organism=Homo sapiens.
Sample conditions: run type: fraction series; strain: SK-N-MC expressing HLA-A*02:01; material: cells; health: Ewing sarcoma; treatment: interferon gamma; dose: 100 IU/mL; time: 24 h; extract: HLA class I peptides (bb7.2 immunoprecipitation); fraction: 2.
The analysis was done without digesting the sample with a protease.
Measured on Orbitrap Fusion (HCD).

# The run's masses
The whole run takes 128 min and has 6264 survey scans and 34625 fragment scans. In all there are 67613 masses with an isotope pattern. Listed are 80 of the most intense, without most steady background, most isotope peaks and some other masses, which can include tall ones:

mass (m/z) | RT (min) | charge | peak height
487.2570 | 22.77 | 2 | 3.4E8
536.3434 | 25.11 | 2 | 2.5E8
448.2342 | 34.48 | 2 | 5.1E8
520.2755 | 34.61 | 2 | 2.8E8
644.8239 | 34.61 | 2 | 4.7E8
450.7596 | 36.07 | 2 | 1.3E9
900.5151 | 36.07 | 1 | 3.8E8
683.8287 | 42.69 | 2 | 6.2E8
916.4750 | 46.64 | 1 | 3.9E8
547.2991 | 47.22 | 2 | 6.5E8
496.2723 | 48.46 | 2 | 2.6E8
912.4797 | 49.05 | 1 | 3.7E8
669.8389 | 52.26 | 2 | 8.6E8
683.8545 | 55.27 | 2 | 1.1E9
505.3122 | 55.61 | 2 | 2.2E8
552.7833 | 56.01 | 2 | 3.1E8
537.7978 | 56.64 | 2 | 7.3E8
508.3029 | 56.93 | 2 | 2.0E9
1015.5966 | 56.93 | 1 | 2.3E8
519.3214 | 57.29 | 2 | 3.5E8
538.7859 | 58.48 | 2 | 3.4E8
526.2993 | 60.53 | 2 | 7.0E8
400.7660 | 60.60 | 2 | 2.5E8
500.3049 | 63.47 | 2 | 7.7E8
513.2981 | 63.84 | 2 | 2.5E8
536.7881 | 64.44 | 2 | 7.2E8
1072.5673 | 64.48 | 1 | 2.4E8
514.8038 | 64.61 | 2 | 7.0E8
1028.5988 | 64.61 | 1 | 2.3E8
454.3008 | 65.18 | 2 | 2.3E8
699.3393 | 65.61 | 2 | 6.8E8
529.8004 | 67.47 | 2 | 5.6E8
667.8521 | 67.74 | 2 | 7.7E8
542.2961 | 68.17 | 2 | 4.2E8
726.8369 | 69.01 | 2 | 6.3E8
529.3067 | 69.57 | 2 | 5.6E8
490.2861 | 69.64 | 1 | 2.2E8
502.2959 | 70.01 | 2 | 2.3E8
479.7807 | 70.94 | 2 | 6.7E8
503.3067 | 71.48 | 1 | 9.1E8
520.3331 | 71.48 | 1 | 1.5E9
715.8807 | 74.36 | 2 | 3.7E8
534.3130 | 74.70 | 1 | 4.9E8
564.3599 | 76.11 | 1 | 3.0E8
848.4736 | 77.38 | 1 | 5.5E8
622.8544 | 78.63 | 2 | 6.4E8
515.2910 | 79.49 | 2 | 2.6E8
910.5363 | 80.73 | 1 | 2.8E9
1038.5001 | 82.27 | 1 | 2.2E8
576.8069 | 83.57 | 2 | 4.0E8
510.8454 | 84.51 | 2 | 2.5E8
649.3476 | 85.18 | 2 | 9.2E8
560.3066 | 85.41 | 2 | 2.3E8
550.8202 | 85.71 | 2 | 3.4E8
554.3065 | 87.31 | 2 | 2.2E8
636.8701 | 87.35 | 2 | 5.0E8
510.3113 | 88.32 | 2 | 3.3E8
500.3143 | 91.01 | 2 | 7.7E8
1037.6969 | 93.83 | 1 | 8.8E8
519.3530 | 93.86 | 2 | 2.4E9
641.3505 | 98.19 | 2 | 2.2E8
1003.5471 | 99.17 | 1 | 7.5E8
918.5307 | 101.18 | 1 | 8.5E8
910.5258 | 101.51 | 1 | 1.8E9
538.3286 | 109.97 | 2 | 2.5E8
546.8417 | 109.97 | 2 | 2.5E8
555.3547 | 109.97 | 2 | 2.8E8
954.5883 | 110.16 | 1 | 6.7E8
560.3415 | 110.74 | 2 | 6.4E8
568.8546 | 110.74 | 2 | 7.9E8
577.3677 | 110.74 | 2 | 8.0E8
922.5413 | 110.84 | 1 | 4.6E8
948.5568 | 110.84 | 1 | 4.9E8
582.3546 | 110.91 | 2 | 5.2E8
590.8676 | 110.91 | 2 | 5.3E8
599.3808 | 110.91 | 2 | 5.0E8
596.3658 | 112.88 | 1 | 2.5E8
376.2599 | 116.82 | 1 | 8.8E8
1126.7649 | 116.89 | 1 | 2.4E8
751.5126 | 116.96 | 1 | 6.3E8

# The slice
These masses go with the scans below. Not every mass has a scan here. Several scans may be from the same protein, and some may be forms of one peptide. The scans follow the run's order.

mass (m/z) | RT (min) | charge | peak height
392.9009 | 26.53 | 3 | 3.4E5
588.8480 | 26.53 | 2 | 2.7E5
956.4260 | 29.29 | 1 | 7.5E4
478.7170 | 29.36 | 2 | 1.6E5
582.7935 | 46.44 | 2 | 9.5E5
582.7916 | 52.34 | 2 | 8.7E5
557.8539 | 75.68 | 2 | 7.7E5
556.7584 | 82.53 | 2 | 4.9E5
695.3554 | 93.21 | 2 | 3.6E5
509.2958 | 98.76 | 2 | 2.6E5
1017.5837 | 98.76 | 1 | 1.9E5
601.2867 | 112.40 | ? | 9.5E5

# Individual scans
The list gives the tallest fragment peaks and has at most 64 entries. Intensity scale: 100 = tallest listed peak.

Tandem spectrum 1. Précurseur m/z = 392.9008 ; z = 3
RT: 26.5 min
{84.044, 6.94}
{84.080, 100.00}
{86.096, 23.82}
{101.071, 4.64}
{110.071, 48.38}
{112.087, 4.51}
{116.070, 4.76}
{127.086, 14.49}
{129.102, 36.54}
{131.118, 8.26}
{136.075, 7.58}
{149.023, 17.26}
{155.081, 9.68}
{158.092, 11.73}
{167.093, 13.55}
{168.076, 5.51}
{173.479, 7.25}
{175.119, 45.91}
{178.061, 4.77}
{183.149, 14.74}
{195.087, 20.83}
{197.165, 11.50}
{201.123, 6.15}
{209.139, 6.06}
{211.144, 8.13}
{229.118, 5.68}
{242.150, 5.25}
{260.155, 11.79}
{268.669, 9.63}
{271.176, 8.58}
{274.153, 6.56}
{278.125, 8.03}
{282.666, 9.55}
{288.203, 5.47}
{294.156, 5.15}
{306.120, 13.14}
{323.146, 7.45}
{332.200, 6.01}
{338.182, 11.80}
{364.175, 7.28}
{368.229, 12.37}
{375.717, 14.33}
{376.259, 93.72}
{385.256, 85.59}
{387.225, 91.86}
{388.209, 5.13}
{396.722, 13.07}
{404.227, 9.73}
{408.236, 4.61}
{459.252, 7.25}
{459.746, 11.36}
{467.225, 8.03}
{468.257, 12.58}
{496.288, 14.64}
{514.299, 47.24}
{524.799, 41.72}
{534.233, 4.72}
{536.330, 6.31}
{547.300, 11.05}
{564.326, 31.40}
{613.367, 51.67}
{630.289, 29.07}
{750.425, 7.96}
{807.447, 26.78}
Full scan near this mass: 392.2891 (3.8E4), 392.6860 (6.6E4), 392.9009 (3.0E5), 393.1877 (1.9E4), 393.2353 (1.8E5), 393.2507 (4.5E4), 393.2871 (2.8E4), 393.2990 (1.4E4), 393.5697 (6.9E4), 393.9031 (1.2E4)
Top hit: KLQGHVEPLR
P(correct): 0.99
From: E3 ubiquitin-protein ligase TRIM41 (TRIM41, Q8WV44)
Ion assignments: 84.080: Imm-K-NH3, 387.225: prec-NH3+++, 385.256: y3, 613.367: y5, 110.071: Imm-H, 514.299: y4, 175.119: y1, 524.799: y9++, 564.326: b5, 807.447: y7, 86.096: Imm-L/I, 195.087: internal GH, 183.149: internal PL-CO, 496.288: y4-H2O, 375.717: y6++, 167.093: internal GH-CO, 396.722: b7++, 468.257: y8++, 368.229: y3-NH3, 158.092: y1-NH3, 459.746: y8-NH3++, 547.300: b5-NH3, 404.227: y7++, 282.666: b5++, 271.176: y2-NH3, 211.144: internal PL, 750.425: y6, 323.146: internal QGH, 459.252: y8-H2O++, 84.044: Imm-E-H2O, 274.153: b5-NH3++, 536.330: a5, 201.123: internal VE-CO, 332.200: b6++, 229.118: internal VE, 288.203: y2, 242.150: internal LQ, 294.156: internal GHV, 388.209: b7-NH3++, 101.071: Imm-Q, 112.087: Imm-R-NH3

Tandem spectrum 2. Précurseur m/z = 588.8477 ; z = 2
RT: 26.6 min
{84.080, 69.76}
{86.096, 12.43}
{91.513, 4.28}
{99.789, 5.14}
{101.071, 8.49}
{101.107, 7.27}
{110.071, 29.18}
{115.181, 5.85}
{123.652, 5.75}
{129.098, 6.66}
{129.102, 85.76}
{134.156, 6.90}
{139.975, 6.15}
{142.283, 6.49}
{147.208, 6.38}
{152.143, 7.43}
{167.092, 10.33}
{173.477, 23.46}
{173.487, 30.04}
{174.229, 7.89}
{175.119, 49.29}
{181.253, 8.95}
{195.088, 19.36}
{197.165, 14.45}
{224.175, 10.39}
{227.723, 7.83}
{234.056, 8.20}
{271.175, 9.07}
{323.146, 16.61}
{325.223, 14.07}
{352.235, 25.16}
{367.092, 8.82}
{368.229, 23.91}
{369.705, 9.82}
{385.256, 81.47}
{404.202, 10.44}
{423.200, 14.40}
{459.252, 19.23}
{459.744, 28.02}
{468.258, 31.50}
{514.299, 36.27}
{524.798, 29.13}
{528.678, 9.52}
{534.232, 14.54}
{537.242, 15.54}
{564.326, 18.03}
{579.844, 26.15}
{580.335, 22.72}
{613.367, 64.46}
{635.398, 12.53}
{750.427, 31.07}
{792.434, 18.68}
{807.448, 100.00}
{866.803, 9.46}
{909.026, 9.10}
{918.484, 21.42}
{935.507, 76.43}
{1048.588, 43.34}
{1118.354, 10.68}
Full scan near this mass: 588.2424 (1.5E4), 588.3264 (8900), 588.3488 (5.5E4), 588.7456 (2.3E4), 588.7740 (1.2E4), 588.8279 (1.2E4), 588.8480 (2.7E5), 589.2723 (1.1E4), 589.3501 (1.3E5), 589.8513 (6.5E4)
Same neutral mass as scan 1, in a different charge state and at about the same time. The peaks in common include scan 1's y1, y3, y4, y5, y6, y7, y8++ and y9++.
Top hit: KLQGHVEPLR
P(correct): 0.99
From: E3 ubiquitin-protein ligase TRIM41 (TRIM41, Q8WV44)
Ion assignments: 807.448: y7, 385.256: y3, 935.507: y8, 84.080: Imm-K-NH3, 613.367: y5, 175.119: y1, 1048.588: y9, 514.299: y4, 468.258: y8++, 750.427: y6, 110.071: Imm-H, 524.798: y9++, 459.744: y8-NH3++, 579.844: prec-H2O++, 352.235: b3-H2O, 368.229: y3-NH3, 580.335: prec-NH3++, 918.484: y8-NH3, 195.088: internal GH, 459.252: y8-H2O++, 792.434: b7, 564.326: b5, 323.146: internal QGH, 423.200: internal GHVE, 86.096: Imm-L/I, 224.175: b2-H2O, 167.092: internal GH-CO, 271.175: y2-NH3, 101.071: Imm-Q, 101.107: a1

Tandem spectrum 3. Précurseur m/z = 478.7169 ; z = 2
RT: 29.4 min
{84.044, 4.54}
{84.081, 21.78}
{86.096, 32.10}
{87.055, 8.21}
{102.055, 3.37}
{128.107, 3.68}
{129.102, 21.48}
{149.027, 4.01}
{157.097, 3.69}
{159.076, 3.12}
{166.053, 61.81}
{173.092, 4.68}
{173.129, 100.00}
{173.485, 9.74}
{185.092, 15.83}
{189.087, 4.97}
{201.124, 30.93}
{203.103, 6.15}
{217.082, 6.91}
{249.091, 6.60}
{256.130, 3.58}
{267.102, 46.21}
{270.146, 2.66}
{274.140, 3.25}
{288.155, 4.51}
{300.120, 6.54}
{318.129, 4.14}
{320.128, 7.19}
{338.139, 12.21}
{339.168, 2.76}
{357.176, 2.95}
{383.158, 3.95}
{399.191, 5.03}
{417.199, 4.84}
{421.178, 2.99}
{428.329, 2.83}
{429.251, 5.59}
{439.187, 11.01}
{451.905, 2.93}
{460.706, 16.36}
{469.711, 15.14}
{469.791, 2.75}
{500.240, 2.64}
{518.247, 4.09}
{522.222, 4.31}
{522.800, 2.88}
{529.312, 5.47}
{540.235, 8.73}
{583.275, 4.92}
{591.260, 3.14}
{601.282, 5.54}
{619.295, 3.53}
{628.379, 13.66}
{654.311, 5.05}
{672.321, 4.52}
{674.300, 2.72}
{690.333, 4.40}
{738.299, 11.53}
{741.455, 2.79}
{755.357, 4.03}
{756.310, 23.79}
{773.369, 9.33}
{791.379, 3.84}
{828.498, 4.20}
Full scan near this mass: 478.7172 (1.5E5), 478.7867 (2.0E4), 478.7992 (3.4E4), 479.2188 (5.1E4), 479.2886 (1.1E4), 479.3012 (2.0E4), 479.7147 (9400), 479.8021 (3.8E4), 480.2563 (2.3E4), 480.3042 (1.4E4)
Top hit: SLSETTATM(+15.99)
P(correct): 0.99
From: Selenocysteine insertion sequence-binding protein 2-like (SECISBP2L, Q93073)
Ion assignments: 173.129: a2, 166.053: y1, 267.102: y2, 86.096: Imm-L/I, 201.124: b2, 756.310: y7, 469.711: prec-H2O++, 338.139: y3, 738.299: y7-H2O, 439.187: y4, 773.369: b8-H2O, 540.235: y5, 320.128: y3-H2O, 217.082: internal SE, 249.091: y2-H2O, 300.120: internal SET-H2O, 203.103: y2-CH4SO, 601.282: b6-H2O, 399.191: b4-H2O, 189.087: internal SE-CO, 417.199: b4, 173.092: internal TA, 84.044: Imm-E-H2O, 672.321: b7-H2O, 288.155: b3, 690.333: b7, 522.222: y5-H2O, 318.129: internal SET, 518.247: b5, 791.379: b8, 619.295: b6, 102.055: Imm-E, 274.140: y3-CH4SO, 421.178: y4-H2O, 270.146: b3-H2O, 500.240: b5-H2O

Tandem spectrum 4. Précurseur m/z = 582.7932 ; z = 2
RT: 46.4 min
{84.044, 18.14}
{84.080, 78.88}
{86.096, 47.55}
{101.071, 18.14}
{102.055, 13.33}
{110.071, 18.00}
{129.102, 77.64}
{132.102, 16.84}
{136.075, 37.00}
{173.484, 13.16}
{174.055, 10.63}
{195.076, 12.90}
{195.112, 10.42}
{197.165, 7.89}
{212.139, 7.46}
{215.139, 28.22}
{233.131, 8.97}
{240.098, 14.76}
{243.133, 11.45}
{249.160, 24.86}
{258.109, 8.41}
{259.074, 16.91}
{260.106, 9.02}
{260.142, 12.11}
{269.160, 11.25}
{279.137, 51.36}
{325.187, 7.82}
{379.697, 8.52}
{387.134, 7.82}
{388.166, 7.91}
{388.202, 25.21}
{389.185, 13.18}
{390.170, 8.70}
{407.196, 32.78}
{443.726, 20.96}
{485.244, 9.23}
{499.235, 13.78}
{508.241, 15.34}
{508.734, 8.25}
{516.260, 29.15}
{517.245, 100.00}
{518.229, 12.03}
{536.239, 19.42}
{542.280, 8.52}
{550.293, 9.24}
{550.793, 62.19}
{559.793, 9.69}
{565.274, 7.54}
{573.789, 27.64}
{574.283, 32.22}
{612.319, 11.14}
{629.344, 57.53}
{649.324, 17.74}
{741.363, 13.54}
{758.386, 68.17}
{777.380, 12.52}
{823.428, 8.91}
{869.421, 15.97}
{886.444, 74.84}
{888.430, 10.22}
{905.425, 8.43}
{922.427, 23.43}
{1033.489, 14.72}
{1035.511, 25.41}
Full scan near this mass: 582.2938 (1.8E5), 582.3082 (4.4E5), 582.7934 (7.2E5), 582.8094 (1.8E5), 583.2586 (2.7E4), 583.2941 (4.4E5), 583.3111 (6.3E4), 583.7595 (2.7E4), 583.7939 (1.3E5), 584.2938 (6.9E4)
Top hit: KMQQLEQM(+15.99)L
P(correct): 0.99
From: Signal transducer and activator of transcription 3 (STAT3, P40763)
Ion assignments: 517.245: b8++, 84.080: Imm-K-NH3, 886.444: b7, 758.386: b6, 550.793: prec-CH4SO++, 629.344: b5, 279.137: y2, 86.096: Imm-L/I, 407.196: y3, 574.283: prec-NH3++, 516.260: b4, 215.139: y2-CH4SO, 573.789: prec-H2O++, 388.202: b3, 443.726: b7++, 536.239: y4, 84.044: Imm-E-H2O, 101.071: Imm-Q, 649.324: y5, 132.102: y1, 869.421: b7-NH3, 508.241: b8-H2O++, 240.098: internal EQ-H2O, 1033.489: b8, 499.235: b4-NH3, 741.363: b6-NH3, 102.055: Imm-E, 389.185: y3-H2O, 777.380: y6, 260.142: b2, 518.229: y4-H2O, 243.133: internal LE, 612.319: b5-NH3, 260.106: internal MQ, 390.170: y3-NH3, 379.697: b6++, 258.109: internal EQ, 508.734: b8-NH3++, 388.166: internal MQQ

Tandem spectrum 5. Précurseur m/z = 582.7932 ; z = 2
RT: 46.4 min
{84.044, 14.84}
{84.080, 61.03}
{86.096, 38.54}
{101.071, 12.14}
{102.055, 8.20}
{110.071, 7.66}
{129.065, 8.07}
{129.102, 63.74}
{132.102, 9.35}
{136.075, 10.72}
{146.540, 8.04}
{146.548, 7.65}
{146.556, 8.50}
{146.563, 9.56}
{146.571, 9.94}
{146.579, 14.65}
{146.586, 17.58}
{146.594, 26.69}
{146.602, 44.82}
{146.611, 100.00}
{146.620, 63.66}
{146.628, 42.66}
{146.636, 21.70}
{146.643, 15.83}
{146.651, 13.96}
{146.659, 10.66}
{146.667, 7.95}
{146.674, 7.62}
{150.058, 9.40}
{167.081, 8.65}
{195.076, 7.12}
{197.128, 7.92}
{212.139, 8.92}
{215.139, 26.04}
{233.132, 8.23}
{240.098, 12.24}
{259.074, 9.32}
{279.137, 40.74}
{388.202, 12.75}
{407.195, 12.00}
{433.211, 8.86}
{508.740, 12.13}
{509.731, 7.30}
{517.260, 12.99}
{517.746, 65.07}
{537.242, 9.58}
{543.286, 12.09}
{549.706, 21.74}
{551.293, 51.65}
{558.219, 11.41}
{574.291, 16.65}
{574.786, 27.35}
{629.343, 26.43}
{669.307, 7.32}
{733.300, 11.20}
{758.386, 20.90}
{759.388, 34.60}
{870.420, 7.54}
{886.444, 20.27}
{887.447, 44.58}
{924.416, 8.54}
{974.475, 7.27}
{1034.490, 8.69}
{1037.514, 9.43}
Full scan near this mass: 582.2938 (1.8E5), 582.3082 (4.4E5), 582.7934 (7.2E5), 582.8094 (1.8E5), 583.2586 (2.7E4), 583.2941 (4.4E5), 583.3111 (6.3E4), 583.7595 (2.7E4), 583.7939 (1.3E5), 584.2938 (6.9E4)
Same precursor as scan 4 and at about the same time. Recurring here: scan 4's b3, b5, b6, b7, y1, y2 and y3.
Top hit: KMQQLEQM(+15.99)L
P(correct): 0.90
From: Signal transducer and activator of transcription 3 (STAT3, P40763)
Ion assignments: 84.080: Imm-K-NH3, 279.137: y2, 86.096: Imm-L/I, 629.343: b5, 215.139: y2-CH4SO, 758.386: b6, 886.444: b7, 84.044: Imm-E-H2O, 388.202: b3, 101.071: Imm-Q, 407.195: y3, 132.102: y1, 102.055: Imm-E

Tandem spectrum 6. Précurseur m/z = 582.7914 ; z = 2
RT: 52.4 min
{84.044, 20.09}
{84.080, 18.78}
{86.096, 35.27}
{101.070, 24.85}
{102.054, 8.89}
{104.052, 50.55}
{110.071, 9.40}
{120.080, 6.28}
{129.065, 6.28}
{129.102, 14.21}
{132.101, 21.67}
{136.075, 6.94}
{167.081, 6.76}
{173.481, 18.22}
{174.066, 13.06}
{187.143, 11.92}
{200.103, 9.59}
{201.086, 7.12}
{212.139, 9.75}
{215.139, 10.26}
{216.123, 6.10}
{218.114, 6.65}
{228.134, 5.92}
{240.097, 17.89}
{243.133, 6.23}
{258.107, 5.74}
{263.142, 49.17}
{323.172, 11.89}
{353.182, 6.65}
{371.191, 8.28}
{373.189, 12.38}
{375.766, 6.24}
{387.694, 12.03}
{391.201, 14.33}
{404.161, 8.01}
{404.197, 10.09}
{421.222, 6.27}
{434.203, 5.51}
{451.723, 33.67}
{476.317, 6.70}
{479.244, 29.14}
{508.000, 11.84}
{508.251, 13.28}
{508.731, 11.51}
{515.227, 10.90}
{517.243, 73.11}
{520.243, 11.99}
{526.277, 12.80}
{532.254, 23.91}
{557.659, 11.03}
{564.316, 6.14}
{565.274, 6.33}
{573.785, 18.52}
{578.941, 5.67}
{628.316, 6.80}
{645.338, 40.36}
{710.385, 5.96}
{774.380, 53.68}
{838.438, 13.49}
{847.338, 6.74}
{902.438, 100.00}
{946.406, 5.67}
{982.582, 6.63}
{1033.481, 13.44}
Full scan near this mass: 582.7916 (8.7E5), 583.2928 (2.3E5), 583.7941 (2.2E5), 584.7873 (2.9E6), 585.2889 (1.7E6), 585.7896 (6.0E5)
Same precursor as scan 4, but 6 min later. A modification may sit on another residue here, which would move the fragments between the two sites. The peaks in common include that scan's b8, b8++ and y1.
Top hit: KM(+15.99)QQLEQML
P(correct): 0.99
From: Signal transducer and activator of transcription 3 (STAT3, P40763)
Ion assignments: 902.438: b7, 517.243: b8++, 774.380: b6, 104.052: Imm-M, 263.142: y2, 645.338: b5, 86.096: Imm-L/I, 451.723: b7++, 101.070: Imm-Q, 532.254: b4, 132.101: y1, 84.044: Imm-E-H2O, 84.080: Imm-K-NH3, 573.785: prec-H2O++, 240.097: internal EQ-H2O, 391.201: y3, 838.438: b7-CH4SO, 1033.481: b8, 373.189: y3-H2O, 387.694: b6++, 520.243: y4, 323.172: b5++, 508.731: b8-NH3++, 515.227: b4-NH3, 215.139: internal LE-CO, 404.197: b3, 212.139: b2-CH4SO, 102.054: Imm-E, 371.191: internal QLE, 404.161: internal M(+15.99)QQ, 628.316: b5-NH3, 353.182: internal QLE-H2O, 243.133: internal LE, 710.385: b6-CH4SO, 258.107: internal EQ

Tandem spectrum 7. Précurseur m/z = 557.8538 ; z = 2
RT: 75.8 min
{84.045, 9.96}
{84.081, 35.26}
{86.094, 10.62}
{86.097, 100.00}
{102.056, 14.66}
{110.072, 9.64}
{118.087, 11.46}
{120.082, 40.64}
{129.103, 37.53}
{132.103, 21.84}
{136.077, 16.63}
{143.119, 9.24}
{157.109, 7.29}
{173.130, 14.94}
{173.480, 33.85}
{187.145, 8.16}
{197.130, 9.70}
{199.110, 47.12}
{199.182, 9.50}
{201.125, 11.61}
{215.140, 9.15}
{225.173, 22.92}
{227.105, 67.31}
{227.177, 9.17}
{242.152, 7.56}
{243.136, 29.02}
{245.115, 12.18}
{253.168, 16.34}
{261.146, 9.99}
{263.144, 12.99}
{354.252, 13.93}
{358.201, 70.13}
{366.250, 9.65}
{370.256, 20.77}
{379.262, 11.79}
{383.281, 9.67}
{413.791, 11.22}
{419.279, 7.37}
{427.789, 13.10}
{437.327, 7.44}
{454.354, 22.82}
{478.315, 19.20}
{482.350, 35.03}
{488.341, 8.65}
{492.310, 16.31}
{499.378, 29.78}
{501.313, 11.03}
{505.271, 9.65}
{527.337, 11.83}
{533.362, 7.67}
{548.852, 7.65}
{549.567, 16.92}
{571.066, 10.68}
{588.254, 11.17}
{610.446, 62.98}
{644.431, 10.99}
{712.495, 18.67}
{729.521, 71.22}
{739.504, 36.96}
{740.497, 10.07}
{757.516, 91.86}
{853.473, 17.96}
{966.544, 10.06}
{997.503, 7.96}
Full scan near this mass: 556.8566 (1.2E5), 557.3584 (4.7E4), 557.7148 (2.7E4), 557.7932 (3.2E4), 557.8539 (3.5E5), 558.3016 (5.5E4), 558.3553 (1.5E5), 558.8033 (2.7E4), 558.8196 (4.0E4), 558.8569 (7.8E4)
Top hit: RLLVKFPEL
P(correct): 0.99
From: Signal transducer and activator of transcription 3 (STAT3, P40763)
Ion assignments: 86.097: Imm-L/I, 757.516: b6, 729.521: a6, 358.201: y3, 227.105: internal PE, 610.446: b5, 199.110: internal PE-CO, 120.082: Imm-F, 739.504: b6-H2O, 84.081: Imm-K-NH3, 482.350: b4, 243.136: y2-H2O, 454.354: a4, 132.103: y1, 370.256: b6-H2O++, 253.168: b2-NH3, 492.310: b8++, 102.056: Imm-E, 427.789: b7++, 379.262: b6++, 740.497: b6-NH3, 261.146: y2, 84.045: Imm-E-H2O, 383.281: b3, 366.250: b3-NH3, 505.271: y4, 199.182: internal LL-CO, 227.177: internal LL, 548.852: prec-H2O++, 419.279: b7-NH3++

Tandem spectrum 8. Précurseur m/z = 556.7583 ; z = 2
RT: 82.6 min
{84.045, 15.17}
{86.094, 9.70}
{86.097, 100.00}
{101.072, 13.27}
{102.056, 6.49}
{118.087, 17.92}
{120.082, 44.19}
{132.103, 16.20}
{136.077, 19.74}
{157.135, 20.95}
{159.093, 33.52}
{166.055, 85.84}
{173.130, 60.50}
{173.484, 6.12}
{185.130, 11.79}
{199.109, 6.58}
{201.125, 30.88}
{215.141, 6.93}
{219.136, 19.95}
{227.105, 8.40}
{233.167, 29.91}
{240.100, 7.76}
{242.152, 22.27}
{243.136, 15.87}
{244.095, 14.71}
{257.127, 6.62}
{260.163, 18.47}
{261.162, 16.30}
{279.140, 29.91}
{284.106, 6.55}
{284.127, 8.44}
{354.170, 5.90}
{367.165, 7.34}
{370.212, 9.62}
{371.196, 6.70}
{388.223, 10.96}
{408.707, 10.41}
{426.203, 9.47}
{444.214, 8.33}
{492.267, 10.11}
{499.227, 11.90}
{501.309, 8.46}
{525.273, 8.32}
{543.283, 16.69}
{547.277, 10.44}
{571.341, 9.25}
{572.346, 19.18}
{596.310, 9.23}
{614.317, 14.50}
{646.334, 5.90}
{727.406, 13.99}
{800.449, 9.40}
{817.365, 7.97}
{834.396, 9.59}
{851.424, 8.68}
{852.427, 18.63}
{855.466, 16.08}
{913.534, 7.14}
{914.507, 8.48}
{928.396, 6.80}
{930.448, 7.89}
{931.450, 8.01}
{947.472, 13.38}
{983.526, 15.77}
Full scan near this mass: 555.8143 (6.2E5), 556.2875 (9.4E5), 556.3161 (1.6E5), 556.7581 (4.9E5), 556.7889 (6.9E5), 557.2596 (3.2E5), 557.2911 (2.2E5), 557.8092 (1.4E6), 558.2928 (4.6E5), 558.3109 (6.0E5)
Top hit: ALWNEGYIM(+15.99)
P(correct): 0.99
From: Signal transducer and activator of transcription 3 (STAT3, P40763)
Ion assignments: 86.097: Imm-L/I, 166.055: y1, 159.093: Imm-W, 279.140: y2, 157.135: a2, 136.077: Imm-Y, 84.045: Imm-E-H2O, 947.472: b8, 499.227: y4, 185.130: b2, 931.450: b8-NH3 iso1, 817.365: b7-NH3, 930.448: b8-NH3, 215.141: y2-CH4SO, 928.396: y7, 102.056: Imm-E

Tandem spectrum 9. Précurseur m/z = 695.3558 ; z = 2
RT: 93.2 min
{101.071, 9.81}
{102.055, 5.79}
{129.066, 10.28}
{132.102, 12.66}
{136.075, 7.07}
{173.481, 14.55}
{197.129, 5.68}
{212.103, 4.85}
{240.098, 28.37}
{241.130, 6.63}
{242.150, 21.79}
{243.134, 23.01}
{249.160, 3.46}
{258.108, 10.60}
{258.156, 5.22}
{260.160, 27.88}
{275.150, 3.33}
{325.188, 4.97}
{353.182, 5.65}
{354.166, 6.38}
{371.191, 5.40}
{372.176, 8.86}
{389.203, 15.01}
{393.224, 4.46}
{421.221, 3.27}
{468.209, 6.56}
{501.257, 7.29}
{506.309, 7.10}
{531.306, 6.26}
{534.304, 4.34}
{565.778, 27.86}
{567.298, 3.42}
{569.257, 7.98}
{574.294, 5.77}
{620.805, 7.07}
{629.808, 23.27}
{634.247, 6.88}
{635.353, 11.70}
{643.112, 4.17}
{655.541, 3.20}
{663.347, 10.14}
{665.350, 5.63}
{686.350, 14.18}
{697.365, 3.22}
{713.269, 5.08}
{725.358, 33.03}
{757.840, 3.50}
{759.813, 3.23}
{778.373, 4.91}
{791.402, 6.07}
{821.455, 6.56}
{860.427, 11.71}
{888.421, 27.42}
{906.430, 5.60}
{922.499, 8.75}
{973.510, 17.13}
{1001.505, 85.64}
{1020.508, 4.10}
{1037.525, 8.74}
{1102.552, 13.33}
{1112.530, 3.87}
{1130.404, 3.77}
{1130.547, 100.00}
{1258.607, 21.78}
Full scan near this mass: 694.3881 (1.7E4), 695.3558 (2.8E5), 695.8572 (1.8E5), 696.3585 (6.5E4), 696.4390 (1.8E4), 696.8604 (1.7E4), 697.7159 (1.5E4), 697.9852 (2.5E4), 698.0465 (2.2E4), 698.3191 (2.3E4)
Top hit: (-17.03)-QQLDTRYLEQL
P(correct): 0.99
From: Signal transducer and activator of transcription 3 (STAT3, P40763)
Ion assignments: 1130.547: b9, 1001.505: b8, 725.358: b6, 240.098: b2, 260.160: y2, 565.778: b9++, 888.421: b7, 629.808: b10++, 243.134: y2-NH3, 242.150: y2-H2O, 1258.607: b10, 973.510: a8, 389.203: y3, 686.350: prec-H2O++, 1102.552: a9, 132.102: y1, 860.427: a7, 258.108: internal EQ, 101.071: Imm-Q, 372.176: y3-NH3, 922.499: y7, 1037.525: y8, 569.257: b5, 501.257: b8++, 136.075: Imm-Y, 620.805: b10-H2O++, 468.209: b4, 821.455: y6, 102.055: Imm-E, 353.182: b3, 665.350: y5, 371.191: y3-H2O, 258.156: internal TR, 325.188: a3, 212.103: a2, 534.304: internal TRYL, 1020.508: y8-NH3, 1112.530: b9-H2O, 567.298: y9-NH3++, 421.221: internal TRY, 697.365: a6

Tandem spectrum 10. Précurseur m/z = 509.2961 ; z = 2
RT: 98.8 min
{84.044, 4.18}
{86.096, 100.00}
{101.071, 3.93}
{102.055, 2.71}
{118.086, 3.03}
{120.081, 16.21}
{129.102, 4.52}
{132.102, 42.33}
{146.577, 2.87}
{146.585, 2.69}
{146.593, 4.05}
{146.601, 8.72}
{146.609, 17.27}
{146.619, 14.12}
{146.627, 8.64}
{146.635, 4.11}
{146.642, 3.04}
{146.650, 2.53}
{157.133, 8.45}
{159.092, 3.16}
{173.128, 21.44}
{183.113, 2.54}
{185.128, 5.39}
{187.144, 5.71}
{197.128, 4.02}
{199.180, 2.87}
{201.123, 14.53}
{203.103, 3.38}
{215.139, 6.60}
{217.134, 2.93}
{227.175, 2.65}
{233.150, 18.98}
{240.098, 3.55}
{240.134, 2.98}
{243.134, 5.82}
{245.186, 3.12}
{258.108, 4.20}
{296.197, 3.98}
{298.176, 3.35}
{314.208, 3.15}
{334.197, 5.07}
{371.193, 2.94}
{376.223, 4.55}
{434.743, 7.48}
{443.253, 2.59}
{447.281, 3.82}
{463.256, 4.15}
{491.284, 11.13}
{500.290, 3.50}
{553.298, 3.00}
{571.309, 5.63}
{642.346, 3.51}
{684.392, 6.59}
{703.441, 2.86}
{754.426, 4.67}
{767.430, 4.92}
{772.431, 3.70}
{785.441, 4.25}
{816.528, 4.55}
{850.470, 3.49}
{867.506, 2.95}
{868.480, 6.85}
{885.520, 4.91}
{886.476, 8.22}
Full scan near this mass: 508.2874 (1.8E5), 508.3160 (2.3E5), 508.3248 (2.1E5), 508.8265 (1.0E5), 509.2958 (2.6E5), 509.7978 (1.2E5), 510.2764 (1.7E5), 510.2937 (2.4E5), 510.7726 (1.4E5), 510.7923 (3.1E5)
Top hit: LSIEQLTTL
P(correct): 0.99
From: Signal transducer and activator of transcription 3 (STAT3, P40763)
Ion assignments: 86.096: Imm-L/I, 132.102: y1, 173.128: a2, 233.150: y2, 201.123: b2, 868.480: b8-H2O, 215.139: y2-H2O, 684.392: b6, 243.134: internal IE, 571.309: b5, 334.197: y3, 767.430: b7-H2O, 785.441: b7, 258.108: internal EQ, 84.044: Imm-E-H2O, 296.197: b3-H2O, 101.071: Imm-Q, 447.281: y4, 240.098: internal EQ-H2O, 500.290: prec-H2O++, 203.103: internal TT, 314.208: b3, 553.298: b5-H2O, 371.193: internal IEQ, 102.055: Imm-E, 443.253: b4, 183.113: b2-H2O

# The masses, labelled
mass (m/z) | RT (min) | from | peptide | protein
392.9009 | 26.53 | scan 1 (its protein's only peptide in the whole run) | KLQGHVEPLR | TRIM41 (rests on one peptide)
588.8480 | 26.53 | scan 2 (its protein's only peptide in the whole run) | KLQGHVEPLR | TRIM41 (rests on one peptide)
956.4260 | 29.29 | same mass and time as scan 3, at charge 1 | SLSETTATM(+15.99) | SECISBP2L
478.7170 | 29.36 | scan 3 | SLSETTATM(+15.99) | SECISBP2L
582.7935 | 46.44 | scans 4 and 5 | KMQQLEQM(+15.99)L | STAT3
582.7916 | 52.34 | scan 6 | KM(+15.99)QQLEQML | STAT3
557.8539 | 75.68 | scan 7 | RLLVKFPEL | STAT3
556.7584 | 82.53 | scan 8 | ALWNEGYIM(+15.99) | STAT3
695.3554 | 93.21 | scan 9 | (-17.03)-QQLDTRYLEQL | STAT3
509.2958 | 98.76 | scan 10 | LSIEQLTTL | STAT3
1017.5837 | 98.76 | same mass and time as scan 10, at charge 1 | LSIEQLTTL | STAT3
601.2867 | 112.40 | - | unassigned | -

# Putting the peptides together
- Scans 4, 5, 6, 7, 8, 9 and 10: 5 peptides of Signal transducer and activator of transcription 3 (STAT3, P40763). These scans cover residues 8-18, 199-207, 350-358, 520-528 and 578-586 of its 770 residues.